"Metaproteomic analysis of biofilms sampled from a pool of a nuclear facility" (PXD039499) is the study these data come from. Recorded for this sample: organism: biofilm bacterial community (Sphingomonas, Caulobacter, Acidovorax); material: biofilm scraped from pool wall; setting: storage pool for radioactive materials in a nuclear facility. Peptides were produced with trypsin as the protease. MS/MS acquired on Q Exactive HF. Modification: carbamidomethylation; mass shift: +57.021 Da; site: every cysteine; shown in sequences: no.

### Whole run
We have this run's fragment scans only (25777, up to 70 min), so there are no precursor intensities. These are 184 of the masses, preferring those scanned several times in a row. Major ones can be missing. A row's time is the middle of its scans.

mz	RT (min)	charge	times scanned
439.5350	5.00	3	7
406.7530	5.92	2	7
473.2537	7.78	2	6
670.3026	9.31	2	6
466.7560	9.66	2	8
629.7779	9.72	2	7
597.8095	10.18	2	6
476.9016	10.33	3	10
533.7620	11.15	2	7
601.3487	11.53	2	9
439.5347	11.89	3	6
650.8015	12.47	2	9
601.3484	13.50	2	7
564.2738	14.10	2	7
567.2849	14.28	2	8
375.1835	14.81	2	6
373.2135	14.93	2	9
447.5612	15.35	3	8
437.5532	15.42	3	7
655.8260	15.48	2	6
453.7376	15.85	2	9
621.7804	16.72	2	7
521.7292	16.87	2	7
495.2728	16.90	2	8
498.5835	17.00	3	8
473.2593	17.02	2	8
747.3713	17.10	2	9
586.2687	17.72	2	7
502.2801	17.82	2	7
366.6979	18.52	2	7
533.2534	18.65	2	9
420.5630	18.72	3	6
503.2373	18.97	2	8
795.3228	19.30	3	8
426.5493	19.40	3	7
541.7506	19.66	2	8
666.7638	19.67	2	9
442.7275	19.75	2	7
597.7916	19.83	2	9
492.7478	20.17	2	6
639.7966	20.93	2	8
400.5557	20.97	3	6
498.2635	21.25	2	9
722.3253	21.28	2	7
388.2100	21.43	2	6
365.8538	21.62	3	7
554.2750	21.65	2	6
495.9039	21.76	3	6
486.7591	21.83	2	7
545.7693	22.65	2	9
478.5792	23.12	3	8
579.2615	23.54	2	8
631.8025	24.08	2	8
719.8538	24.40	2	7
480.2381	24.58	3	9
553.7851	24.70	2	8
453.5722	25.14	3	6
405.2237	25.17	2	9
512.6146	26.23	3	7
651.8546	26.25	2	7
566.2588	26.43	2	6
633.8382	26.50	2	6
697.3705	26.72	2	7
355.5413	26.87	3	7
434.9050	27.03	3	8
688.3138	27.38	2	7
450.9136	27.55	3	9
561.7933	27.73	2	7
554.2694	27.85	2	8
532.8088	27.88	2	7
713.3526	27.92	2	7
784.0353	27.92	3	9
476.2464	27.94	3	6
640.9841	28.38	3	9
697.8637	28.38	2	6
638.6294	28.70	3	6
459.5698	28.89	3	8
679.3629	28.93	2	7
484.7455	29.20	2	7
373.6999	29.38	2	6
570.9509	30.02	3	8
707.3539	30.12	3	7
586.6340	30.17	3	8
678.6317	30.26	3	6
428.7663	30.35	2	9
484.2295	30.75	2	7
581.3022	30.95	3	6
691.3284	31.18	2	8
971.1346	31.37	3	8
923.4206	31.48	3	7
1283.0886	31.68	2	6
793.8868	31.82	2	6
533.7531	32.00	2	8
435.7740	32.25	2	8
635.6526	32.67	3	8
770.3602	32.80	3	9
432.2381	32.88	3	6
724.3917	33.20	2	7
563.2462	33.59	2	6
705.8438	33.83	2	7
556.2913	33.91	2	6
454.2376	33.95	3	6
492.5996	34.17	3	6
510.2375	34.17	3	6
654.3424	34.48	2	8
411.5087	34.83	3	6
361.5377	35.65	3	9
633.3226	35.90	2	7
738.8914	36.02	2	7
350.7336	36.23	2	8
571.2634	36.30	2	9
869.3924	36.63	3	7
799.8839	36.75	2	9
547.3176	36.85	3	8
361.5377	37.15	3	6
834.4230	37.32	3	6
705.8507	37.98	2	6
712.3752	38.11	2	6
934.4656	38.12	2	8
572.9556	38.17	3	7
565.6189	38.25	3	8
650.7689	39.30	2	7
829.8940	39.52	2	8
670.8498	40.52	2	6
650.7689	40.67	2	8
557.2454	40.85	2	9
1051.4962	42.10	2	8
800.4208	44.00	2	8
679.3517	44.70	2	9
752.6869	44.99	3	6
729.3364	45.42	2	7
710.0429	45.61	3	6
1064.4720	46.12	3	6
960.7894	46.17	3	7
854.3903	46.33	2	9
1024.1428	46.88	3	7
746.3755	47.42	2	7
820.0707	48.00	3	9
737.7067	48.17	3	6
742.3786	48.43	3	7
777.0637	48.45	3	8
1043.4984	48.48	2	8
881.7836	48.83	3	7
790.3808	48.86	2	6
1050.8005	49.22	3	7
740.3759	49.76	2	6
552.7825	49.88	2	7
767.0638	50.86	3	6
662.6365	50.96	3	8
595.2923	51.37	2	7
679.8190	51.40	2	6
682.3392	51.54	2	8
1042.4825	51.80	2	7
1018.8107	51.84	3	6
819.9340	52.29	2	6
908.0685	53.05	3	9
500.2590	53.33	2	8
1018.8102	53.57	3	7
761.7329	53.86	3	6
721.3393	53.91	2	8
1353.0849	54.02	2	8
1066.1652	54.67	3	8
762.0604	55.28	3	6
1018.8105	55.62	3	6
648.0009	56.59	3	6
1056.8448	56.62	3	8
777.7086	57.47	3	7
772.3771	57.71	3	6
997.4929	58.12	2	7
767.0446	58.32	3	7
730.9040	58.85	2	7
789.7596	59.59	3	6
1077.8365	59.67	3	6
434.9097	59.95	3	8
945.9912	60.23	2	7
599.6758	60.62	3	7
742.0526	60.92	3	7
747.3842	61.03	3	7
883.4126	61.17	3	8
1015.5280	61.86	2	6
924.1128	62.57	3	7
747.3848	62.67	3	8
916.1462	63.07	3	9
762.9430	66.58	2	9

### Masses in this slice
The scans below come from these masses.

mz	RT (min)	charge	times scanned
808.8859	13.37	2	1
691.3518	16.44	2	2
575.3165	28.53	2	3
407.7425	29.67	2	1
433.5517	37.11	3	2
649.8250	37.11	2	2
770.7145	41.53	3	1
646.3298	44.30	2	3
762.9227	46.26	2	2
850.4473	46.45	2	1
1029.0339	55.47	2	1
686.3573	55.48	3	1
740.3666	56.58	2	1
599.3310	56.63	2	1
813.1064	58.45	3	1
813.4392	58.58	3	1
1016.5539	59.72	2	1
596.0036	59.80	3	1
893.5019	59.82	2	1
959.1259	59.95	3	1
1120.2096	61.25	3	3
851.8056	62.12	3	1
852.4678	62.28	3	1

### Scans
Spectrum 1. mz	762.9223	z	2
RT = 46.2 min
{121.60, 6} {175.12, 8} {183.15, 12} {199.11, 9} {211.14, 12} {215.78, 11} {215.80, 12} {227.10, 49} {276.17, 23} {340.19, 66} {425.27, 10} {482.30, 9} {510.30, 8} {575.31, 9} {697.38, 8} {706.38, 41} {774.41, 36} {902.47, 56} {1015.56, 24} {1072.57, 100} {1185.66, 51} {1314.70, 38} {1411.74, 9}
Assignments: 175.12: y1; 183.15: a2; 199.11: int PE-28; 211.14: b2; 227.10: int PE; 276.17: y2; 340.19: b3; 482.30: a5; 510.30: b5; 575.31: y5; 697.38: y13-18^2+; 706.38: y13^2+; 774.41: y7; 902.47: y8; 1015.56: y9; 1072.57: y10; 1185.66: y11; 1314.70: y12; 1411.74: y13
Plausible peptides: {"IPEIGLQAQGIETR": "secure, 99%"}

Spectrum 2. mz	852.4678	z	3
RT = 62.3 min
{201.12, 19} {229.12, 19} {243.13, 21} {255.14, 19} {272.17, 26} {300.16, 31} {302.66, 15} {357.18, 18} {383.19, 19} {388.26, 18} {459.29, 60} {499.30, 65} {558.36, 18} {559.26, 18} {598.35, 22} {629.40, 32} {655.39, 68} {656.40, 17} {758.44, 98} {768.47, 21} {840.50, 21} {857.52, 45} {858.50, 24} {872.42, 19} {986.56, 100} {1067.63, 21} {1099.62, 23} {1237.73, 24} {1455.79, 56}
Assignments: 201.12: int TV; 229.12: int VE; 243.13: int IE; 300.16: b3; 357.18: int GDLA; 383.19: b4-18; 388.26: y3; 459.29: y4; 558.36: y5; 629.40: y6; 758.44: y7; 857.52: y8; 986.56: y9; 1099.62: y10; 1455.79: y14
Plausible peptides: {"IGETVEEVLKGDLAIEVEAVAQLK via the M+2 peak": "probable, 90%"}

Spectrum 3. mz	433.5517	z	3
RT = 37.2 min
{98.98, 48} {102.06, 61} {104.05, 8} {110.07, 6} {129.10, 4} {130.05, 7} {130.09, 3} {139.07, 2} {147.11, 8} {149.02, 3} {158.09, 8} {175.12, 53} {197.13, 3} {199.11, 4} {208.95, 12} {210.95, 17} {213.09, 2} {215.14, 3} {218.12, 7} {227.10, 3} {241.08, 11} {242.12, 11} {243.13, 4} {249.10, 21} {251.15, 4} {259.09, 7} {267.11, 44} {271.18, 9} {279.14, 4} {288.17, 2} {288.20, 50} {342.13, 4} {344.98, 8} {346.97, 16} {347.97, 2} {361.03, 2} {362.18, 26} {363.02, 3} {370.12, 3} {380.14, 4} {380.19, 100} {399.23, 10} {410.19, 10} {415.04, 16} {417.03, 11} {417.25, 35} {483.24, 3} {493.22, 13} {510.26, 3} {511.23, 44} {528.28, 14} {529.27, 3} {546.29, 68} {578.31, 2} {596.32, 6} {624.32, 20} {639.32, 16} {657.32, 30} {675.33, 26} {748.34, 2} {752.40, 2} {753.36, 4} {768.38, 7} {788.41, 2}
Assignments: 102.06: a1; 104.05: immonium M; 110.07: immonium H; 158.09: y1-17; 175.12: y1; 215.14: int LE-28; 241.08: int EE-18; 243.13: int LE; 249.10: b2-18; 251.15: int HL; 259.09: int EE; 267.11: b2; 271.18: y2-17; 288.20: y2; 362.18: b3-18; 380.19: b3; 399.23: y3-18; 417.25: y3; 483.24: a4; 493.22: b4-18; 511.23: b4; 528.28: y4-18; 546.29: y4; 596.32: a5; 624.32: b5; 657.32: y5-18; 675.33: y5; 753.36: b6
Plausible peptides: {"EHLMLEEELR": "secure, 99%"}

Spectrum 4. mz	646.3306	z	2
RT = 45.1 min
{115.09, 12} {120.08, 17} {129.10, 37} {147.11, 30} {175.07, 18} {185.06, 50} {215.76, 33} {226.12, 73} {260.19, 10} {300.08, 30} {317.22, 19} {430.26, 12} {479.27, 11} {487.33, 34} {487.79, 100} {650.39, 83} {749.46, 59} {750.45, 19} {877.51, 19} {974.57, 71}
Assignments: 129.10: y1-18; 147.11: y1; 175.07: a2; 185.06: b2-18; 226.12: int PQ; 260.19: y2; 300.08: b3-18; 317.22: y3; 479.27: y9-17^2+; 487.33: y5; 487.79: y9^2+; 650.39: y6; 749.46: y7; 877.51: y8; 974.57: y9
Plausible peptides: {"DSDPQVYGLGIK": "secure, 99%"}

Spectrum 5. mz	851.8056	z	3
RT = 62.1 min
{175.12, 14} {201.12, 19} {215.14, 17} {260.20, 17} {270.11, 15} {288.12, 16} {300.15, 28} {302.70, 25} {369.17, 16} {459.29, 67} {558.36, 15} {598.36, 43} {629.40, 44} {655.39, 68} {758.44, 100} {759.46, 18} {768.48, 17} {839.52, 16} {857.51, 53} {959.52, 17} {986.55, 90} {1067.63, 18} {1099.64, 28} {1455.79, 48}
Assignments: 201.12: int TV; 260.20: y2; 270.11: int GET-18; 288.12: int GET; 300.15: b3; 459.29: y4; 558.36: y5; 629.40: y6; 758.44: y7; 857.51: y8; 986.55: y9; 1099.64: y10; 1455.79: y14
Plausible peptides: {"IGETVEEVLKGDLAIEVEAVAQLK": "probable, 90%"}

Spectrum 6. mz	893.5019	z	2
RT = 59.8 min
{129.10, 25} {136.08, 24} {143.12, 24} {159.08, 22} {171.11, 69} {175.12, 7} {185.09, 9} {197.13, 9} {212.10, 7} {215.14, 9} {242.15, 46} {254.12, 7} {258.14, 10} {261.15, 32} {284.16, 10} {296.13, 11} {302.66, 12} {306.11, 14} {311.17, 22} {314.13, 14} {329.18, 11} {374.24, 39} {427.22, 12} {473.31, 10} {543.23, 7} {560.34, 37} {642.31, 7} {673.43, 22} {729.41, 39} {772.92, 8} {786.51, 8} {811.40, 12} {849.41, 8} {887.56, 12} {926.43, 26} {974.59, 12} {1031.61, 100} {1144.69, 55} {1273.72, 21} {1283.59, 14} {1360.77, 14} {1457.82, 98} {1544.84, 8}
Assignments: 129.10: y1-18; 143.12: a2; 159.08: int AS; 171.11: b2; 185.09: int SP; 197.13: int TL-18; 215.14: int TL; 242.15: b3; 258.14: int LGS; 261.15: y2; 296.13: int PSE-18; 311.17: b4-18; 314.13: int PSE; 329.18: b4; 374.24: y3; 427.22: int PSEL; 473.31: y4; 560.34: y5; 642.31: b7; 673.43: y6; 729.41: y14^2+; 786.51: y7; 887.56: y8; 974.59: y9; 1031.61: y10; 1144.69: y11; 1273.72: y12; 1360.77: y13; 1457.82: y14; 1544.84: y15
Plausible peptides: {"VAASPSELGSTLLSVLNK": "secure, 99%"}

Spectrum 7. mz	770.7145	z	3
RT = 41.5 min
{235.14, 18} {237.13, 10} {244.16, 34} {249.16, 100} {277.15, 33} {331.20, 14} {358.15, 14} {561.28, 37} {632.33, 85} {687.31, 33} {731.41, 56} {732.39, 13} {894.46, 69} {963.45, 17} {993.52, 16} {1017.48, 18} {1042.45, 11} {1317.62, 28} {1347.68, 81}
Assignments: 237.13: int HV; 244.16: y2; 249.16: a2; 277.15: b2; 331.20: y3; 358.15: int GYH; 561.28: y5; 632.33: y6; 894.46: y8; 963.45: b8; 993.52: y9; 1017.48: y19^2+; 1317.62: b12; 1347.68: y13
Plausible peptides: {"LYTEGYHVPAGEVYVATESPK": "probable, 90%"}

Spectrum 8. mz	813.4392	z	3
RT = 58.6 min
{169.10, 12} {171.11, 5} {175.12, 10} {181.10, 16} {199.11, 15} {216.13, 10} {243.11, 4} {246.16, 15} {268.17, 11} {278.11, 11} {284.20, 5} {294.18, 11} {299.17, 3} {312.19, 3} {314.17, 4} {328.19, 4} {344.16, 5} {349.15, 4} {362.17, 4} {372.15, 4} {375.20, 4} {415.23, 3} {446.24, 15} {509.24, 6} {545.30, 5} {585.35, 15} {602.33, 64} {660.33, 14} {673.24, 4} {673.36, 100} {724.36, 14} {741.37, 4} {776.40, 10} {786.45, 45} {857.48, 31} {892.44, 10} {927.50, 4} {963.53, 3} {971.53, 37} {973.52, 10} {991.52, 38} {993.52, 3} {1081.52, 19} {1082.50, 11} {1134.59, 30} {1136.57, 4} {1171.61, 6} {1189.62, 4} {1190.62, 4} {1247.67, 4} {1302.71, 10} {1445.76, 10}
Assignments: 169.10: int PA; 171.11: int AV; 175.12: y1; 199.11: b2-17; 216.13: b2; 246.16: y2; 268.17: int PAV; 278.11: int YN; 294.18: int PTI-18; 299.17: int NAI; 312.19: int PTI; 344.16: int PTY-18; 349.15: int YNA; 362.17: int PTY; 375.20: y3; 415.23: int FPAV; 446.24: y4; 509.24: int PTYF; 545.30: y5; 602.33: y6; 660.33: int PTIYNA; 673.36: y7; 724.36: b6; 786.45: y8; 857.48: y9; 963.53: a9; 971.53: y10; 973.52: b9-18; 991.52: b9; 1134.59: y11; 1171.61: b11-18; 1189.62: b11; 1190.62: b11 13C; 1247.67: y12; 1302.71: b12; 1445.76: y14
Plausible peptides: {"SKPTYFPAVPTIYNAIAGVAEAR via the M+2 peak": "secure, 99%"}

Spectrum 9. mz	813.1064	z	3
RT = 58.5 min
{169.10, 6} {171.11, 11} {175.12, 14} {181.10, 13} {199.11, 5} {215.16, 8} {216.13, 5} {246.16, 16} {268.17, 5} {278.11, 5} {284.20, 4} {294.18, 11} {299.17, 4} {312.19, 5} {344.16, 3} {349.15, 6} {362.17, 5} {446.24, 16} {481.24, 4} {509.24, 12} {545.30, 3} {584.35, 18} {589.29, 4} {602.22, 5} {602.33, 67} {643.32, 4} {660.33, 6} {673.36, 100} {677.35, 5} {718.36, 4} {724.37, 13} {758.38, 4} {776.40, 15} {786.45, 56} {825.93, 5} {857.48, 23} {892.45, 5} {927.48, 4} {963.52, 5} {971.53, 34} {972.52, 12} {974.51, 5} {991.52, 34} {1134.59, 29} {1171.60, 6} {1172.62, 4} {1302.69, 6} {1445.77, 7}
Assignments: 169.10: int PA; 171.11: int AV; 175.12: y1; 199.11: b2-17; 216.13: b2; 246.16: y2; 268.17: int PAV; 278.11: int YN; 294.18: int PTI-18; 299.17: int NAI; 312.19: int PTI; 344.16: int PTY-18; 349.15: int YNA; 362.17: int PTY; 446.24: y4; 509.24: int PTYF; 545.30: y5; 589.29: int PTIYN; 602.33: y6; 660.33: int PTIYNA; 673.36: y7; 724.37: b6; 786.45: y8; 825.93: b15^2+; 857.48: y9; 892.45: b8; 963.52: a9; 971.53: y10; 991.52: b9; 1134.59: y11; 1445.77: y14
Plausible peptides: {"SKPTYFPAVPTIYNAIAGVAEAR via the M+1 peak": "secure, 99%"}

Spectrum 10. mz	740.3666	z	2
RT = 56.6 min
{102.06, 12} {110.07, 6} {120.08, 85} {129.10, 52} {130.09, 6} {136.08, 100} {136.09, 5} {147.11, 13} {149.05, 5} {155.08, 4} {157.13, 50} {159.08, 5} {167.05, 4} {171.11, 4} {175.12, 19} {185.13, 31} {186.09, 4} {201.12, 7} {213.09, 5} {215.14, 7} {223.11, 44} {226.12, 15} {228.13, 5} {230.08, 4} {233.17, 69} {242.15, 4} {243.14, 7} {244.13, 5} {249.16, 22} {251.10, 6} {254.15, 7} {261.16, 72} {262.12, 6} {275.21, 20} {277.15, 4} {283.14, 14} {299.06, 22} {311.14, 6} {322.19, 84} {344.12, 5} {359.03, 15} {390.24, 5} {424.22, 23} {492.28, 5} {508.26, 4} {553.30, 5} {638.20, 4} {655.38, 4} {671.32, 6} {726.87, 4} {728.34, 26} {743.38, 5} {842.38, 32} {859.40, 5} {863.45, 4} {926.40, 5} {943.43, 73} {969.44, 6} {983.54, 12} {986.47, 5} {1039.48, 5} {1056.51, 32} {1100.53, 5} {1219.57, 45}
Assignments: 120.08: immonium F; 136.08: immonium Y; 175.12: y1; 215.14: int LT; 233.17: a2; 249.16: int YL-28; 261.16: b2; 277.15: int YL; 283.14: int FY-28; 311.14: int FY; 322.19: y2; 424.22: b3; 508.26: y4; 671.32: y5; 728.34: y6; 842.38: y7; 926.40: y8-17; 943.43: y8; 1039.48: y9-17; 1056.51: y9; 1219.57: y10
Plausible peptides: {"LFYLTNGYADFR": "secure, 99%"}

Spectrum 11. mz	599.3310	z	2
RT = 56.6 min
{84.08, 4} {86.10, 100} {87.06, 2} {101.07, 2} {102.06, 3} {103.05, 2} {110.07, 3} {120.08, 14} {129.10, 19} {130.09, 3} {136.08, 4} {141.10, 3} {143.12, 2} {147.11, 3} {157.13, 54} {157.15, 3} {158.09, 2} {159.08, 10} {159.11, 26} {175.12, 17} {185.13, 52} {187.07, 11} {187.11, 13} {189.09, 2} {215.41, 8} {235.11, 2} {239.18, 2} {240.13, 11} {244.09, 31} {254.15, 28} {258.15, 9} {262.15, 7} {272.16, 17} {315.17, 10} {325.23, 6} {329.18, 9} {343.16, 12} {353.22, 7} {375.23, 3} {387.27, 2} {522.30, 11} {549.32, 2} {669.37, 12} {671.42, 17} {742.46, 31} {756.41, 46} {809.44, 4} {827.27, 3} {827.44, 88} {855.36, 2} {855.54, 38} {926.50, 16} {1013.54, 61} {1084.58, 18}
Assignments: 86.10: immonium L/I; 120.08: immonium F; 157.13: a2; 158.09: y1-17; 159.08: int AS; 159.11: int SV-28; 175.12: y1; 185.13: b2; 187.11: int SV; 235.11: int SF; 240.13: int ASV-18; 254.15: b3-18; 258.15: int ASV; 262.15: y2; 272.16: b3; 329.18: int ASVA; 353.22: b4-18; 375.23: y3; 522.30: y4; 669.37: y5; 756.41: y6; 809.44: y7-18; 827.44: y7; 926.50: y8; 1013.54: y9; 1084.58: y10
Plausible peptides: {"IASVASFFISR": "probable, 90%"}

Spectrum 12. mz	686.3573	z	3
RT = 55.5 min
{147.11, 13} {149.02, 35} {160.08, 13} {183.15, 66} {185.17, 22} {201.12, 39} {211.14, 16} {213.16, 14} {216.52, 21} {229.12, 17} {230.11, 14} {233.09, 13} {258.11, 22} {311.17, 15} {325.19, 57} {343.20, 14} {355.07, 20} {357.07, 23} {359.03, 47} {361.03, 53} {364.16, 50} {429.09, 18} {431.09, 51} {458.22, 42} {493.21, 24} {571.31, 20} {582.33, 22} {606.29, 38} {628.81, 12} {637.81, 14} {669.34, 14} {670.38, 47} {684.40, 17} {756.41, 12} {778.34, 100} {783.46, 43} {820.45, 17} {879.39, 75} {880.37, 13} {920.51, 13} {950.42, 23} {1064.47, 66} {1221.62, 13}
Assignments: 147.11: y1; 183.15: int LP-28; 185.17: int VL-28; 201.12: b2; 211.14: int LP; 213.16: int VL; 229.12: int EV; 230.11: int TQ; 258.11: int QE; 311.17: b3-18; 325.19: int PLN; 364.16: y3; 458.22: b4; 493.21: y4; 606.29: y5; 637.81: y12^2+; 670.38: b6; 778.34: y7; 783.46: b7; 879.39: y8; 950.42: y9; 1064.47: y10
Plausible peptides: {"VTQEVLLPLNATGDIEGCK": "secure, 98%"}

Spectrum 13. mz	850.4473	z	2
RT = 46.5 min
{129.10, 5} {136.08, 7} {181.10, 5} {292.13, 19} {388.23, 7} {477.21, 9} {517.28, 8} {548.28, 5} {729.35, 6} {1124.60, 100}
Assignments: 136.08: immonium Y; 292.13: b2; 388.23: y4; 477.21: b4; 1124.60: y11
Plausible peptides: {"YQNAVPSLNPIDAAAR": "probable, 90%"}

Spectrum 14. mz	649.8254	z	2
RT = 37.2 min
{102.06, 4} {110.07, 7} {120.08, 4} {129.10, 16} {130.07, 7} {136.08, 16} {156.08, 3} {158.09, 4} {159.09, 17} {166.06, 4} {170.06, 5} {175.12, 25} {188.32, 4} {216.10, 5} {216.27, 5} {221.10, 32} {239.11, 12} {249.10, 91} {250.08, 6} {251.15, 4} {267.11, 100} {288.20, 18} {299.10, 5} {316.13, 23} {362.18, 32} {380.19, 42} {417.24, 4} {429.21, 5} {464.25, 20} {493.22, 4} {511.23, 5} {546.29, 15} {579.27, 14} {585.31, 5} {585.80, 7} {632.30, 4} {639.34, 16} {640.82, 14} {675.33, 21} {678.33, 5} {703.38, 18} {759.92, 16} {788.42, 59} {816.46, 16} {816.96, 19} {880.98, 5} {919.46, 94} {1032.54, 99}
Same neutral mass as scan 3, at another charge and at about the same time. The peaks in common include that scan's b2, b3, b4, y1, y2, y4 and y5.
Assignments: 102.06: a1; 110.07: immonium H; 158.09: y1-17; 175.12: y1; 239.11: a2; 249.10: b2-18; 251.15: int HL; 267.11: b2; 288.20: y2; 362.18: b3-18; 380.19: b3; 493.22: b4-18; 511.23: b4; 546.29: y4; 585.31: y9^2+; 585.80: y9^2+ 13C; 640.82: parent-18^2+; 675.33: y5; 788.42: y6; 919.46: y7; 1032.54: y8
Plausible peptides: {"EHLMLEEELR": "secure, 99%"}

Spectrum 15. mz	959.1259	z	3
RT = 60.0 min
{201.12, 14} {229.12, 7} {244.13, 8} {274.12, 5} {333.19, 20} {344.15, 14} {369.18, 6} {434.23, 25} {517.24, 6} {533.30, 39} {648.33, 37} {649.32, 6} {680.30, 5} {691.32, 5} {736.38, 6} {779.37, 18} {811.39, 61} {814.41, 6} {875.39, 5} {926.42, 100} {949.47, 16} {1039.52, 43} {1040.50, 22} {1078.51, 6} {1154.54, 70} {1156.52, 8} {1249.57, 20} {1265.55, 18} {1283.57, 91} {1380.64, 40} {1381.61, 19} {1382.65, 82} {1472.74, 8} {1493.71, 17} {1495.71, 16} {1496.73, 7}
Assignments: 201.12: int VT; 229.12: int VE; 244.13: b2; 274.12: int SW; 333.19: y3; 344.15: int VED; 434.23: y4; 517.24: b4; 533.30: y5; 648.33: y6; 680.30: b5; 779.37: b6; 811.39: y7; 926.42: y8; 949.47: b8; 1039.52: y9; 1078.51: b9; 1154.54: y10; 1249.57: b12; 1265.55: y11-18; 1283.57: y11; 1380.64: b13; 1382.65: y12; 1493.71: b14; 1495.71: y13
Plausible peptides: {"DKSWYVGIEGGGMIVEDIDYDVTGTR": "probable, 90%"}

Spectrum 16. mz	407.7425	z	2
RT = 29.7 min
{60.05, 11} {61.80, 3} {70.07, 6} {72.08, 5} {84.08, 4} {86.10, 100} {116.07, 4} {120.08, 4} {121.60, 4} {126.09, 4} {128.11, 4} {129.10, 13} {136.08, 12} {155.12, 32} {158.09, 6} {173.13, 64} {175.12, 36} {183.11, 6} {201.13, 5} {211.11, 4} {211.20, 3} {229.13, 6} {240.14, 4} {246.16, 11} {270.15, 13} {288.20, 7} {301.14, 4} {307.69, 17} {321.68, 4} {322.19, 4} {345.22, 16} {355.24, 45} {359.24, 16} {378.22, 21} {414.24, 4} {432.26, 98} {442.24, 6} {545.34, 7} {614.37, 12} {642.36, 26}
Assignments: 60.05: immonium S; 70.07: immonium P; 86.10: immonium L/I; 158.09: y1-17; 173.13: int IS-28; 175.12: y1; 183.11: int IS-18; 201.13: int IS; 270.15: b3; 288.20: y2; 345.22: y3; 414.24: y4-18; 432.26: y4
Plausible peptides: {"TPAISGLR": "favoured, 80%"}

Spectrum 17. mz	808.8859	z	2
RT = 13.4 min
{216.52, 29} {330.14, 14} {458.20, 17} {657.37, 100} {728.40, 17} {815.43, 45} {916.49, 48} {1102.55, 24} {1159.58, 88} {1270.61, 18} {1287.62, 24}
Assignments: 330.14: b3; 458.20: b4; 657.37: y6; 728.40: y7; 815.43: y8; 916.49: y9; 1102.55: y11; 1159.58: y12; 1270.61: y13-17; 1287.62: y13
Plausible peptides: {"NSQQGGETSAPTQGVR": "probable, 90%"}

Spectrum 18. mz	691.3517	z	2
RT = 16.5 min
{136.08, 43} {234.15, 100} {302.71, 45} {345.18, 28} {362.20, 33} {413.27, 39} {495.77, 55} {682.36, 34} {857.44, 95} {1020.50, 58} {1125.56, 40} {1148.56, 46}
Assignments: 136.08: immonium Y; 234.15: y2; 345.18: y4-17; 362.20: y4; 682.36: parent-18^2+; 857.44: b7; 1020.50: b8; 1148.56: b10
Plausible peptides: {"RWGETARYAGSK": "outside chance, 25%"}

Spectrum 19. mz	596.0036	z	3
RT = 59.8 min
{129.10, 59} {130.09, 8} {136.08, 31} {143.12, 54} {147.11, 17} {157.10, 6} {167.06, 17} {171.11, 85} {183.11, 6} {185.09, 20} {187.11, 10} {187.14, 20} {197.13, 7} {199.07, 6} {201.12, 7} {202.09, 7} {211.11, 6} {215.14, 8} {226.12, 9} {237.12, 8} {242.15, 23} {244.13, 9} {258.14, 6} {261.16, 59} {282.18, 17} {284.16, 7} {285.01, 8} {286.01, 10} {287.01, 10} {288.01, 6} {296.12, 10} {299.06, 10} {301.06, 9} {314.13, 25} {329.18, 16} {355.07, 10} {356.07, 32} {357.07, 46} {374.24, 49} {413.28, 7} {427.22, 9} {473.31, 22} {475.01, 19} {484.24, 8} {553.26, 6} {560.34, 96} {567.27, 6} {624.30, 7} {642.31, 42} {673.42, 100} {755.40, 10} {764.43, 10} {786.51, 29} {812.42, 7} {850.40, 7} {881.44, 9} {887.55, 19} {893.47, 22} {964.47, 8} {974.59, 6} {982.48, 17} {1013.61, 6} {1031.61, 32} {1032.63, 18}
The same neutral mass as scan 6, in a different charge state and at about the same time. The peaks in common include scan 6's y3, y4, y5, y6, y7, y8, y9 and y10.
Assignments: 129.10: y1-18; 130.09: y1-17; 143.12: a2; 147.11: y1; 157.10: int SP-28; 171.11: b2; 183.11: int LS-18; 185.09: int SP; 187.11: int SV; 187.14: int TL-28; 197.13: int TL-18; 201.12: int LS; 215.14: int TL; 242.15: b3; 244.13: y2-17; 258.14: int LGS; 261.16: y2; 296.12: int PSE-18; 314.13: int PSE; 329.18: b4; 374.24: y3; 413.28: int LLSV; 427.22: int PSEL; 473.31: y4; 484.24: int PSELG; 560.34: y5; 624.30: b7-18; 642.31: b7; 673.42: y6; 755.40: b8; 786.51: y7; 812.42: b9; 881.44: b10-18; 887.55: y8; 974.59: y9; 982.48: b11-18; 1013.61: y10-18; 1031.61: y10
Plausible peptides: {"VAASPSELGSTLLSVLNK": "secure, 99%"}

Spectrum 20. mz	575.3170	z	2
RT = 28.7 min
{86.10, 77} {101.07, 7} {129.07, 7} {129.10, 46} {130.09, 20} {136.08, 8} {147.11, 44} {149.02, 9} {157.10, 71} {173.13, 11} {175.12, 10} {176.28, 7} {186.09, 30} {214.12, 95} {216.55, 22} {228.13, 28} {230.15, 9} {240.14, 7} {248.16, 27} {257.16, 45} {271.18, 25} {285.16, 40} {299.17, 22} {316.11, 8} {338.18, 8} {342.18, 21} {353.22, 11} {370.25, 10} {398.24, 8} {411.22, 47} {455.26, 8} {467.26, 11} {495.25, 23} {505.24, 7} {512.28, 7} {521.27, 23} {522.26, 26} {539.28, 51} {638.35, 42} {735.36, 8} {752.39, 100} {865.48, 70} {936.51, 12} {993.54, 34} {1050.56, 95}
Assignments: 86.10: immonium L/I; 101.07: immonium Q; 129.07: int GA; 129.10: a2; 130.09: y1-17; 136.08: immonium Y; 147.11: y1; 157.10: b2; 186.09: int GGA; 214.12: b3; 228.13: int LN; 230.15: y2-18; 248.16: y2; 257.16: a4; 285.16: b4; 299.17: int ALN; 342.18: int NVQ; 370.25: a5; 398.24: b5; 411.22: y3; 495.25: b6-17; 505.24: int NVQY; 512.28: b6; 521.27: y4-18; 522.26: y4-17; 539.28: y4; 638.35: y5; 735.36: y6-17; 752.39: y6; 865.48: y7; 936.51: y8; 993.54: y9; 1050.56: y10
Plausible peptides: {"VGGALNVQYTK": "secure, 99%"}

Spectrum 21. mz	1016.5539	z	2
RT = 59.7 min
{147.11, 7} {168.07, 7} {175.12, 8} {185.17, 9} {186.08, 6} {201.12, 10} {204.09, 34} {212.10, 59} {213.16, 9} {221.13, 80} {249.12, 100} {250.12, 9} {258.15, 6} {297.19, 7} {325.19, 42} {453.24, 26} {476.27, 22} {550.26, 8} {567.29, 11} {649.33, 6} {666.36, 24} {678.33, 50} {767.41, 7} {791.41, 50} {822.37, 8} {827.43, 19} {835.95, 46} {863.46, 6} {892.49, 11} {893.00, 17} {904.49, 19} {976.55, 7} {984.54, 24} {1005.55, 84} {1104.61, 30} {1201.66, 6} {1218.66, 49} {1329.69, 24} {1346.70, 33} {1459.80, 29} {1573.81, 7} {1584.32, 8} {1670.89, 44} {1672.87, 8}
Assignments: 147.11: y1; 201.12: int VT; 212.10: int PN; 221.13: a2; 249.12: b2; 258.15: y2-18; 325.19: int LPN; 453.24: int PNLQ; 476.27: y4; 567.29: int PNLQN; 666.36: int PNLQNV; 678.33: y6; 791.41: y7; 827.43: y15-17^2+; 835.95: y15^2+; 892.49: y16^2+; 893.00: y16^2+ 13C; 904.49: y8; 1005.55: y9; 1104.61: y10; 1218.66: y11; 1329.69: y12-17; 1346.70: y12; 1459.80: y13; 1670.89: y15
Plausible peptides: {"TFLPNLQNVTLISDSLEK": "secure, 99%"}

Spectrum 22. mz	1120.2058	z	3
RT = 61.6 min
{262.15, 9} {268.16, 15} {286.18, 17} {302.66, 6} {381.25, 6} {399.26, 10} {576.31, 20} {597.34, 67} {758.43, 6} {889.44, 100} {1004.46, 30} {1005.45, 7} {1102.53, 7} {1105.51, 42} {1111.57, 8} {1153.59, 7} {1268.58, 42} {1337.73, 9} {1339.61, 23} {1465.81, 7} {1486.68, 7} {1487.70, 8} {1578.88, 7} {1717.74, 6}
Assignments: 262.15: y2; 268.16: b3-18; 286.18: b3; 381.25: b4-18; 399.26: b4; 576.31: y5; 889.44: y8; 1004.46: y9; 1105.51: y10; 1268.58: y11; 1339.61: y12; 1486.68: y13; 1487.70: y13 13C
Plausible peptides: {"LATLPGETFAGLTVEAADDFAYTDPTDQSVSR": "probable, 90%"}

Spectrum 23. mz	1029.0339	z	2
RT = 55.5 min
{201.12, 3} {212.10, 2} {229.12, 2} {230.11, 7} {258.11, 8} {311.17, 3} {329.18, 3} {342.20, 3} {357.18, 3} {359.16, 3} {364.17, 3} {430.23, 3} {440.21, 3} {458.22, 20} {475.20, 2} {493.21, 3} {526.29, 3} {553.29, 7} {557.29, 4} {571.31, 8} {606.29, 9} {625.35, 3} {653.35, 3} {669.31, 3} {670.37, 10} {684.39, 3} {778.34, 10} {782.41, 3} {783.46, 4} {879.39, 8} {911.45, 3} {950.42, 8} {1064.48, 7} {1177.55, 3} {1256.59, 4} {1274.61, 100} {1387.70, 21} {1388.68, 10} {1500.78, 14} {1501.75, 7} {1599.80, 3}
The same neutral mass as scan 12, in a different charge state and at about the same time. Shared peaks include that scan's b7, y3, y4, y5, y7, y8, y9 and y10.
Assignments: 201.12: b2; 212.10: int TQ-18; 229.12: int EV; 230.11: int TQ; 258.11: int QE; 311.17: b3-18; 329.18: b3; 342.20: int EVL; 357.18: int QEV; 359.16: int TQE; 364.17: y3; 430.23: a4; 440.21: b4-18; 458.22: b4; 475.20: y4-18; 493.21: y4; 557.29: b5; 606.29: y5; 653.35: b6-17; 670.37: b6; 778.34: y7; 783.46: b7; 879.39: y8; 950.42: y9; 1064.48: y10; 1177.55: y11; 1256.59: y12-18; 1274.61: y12; 1387.70: y13; 1500.78: y14
Plausible peptides: {"VTQEVLLPLNATGDIEGCK": "secure, 99%"}

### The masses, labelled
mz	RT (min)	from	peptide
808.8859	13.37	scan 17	NSQQGGETSAPTQGVR
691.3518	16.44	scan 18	RWGETARYAGSK (only a guess)
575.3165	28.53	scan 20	VGGALNVQYTK
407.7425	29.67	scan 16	TPAISGLR (uncertain)
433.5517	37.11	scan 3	EHLMLEEELR
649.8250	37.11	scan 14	EHLMLEEELR
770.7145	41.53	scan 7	LYTEGYHVPAGEVYVATESPK
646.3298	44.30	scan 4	DSDPQVYGLGIK
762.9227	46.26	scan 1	IPEIGLQAQGIETR
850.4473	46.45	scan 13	YQNAVPSLNPIDAAAR
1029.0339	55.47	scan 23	VTQEVLLPLNATGDIEGCK
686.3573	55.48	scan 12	VTQEVLLPLNATGDIEGCK
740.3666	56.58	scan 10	LFYLTNGYADFR
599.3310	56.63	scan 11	IASVASFFISR
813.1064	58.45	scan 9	SKPTYFPAVPTIYNAIAGVAEAR via the M+1 peak
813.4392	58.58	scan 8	SKPTYFPAVPTIYNAIAGVAEAR via the M+2 peak
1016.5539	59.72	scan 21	TFLPNLQNVTLISDSLEK
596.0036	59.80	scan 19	VAASPSELGSTLLSVLNK
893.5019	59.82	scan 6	VAASPSELGSTLLSVLNK
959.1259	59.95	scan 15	DKSWYVGIEGGGMIVEDIDYDVTGTR
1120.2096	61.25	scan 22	LATLPGETFAGLTVEAADDFAYTDPTDQSVSR
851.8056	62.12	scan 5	IGETVEEVLKGDLAIEVEAVAQLK
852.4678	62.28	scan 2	IGETVEEVLKGDLAIEVEAVAQLK via the M+2 peak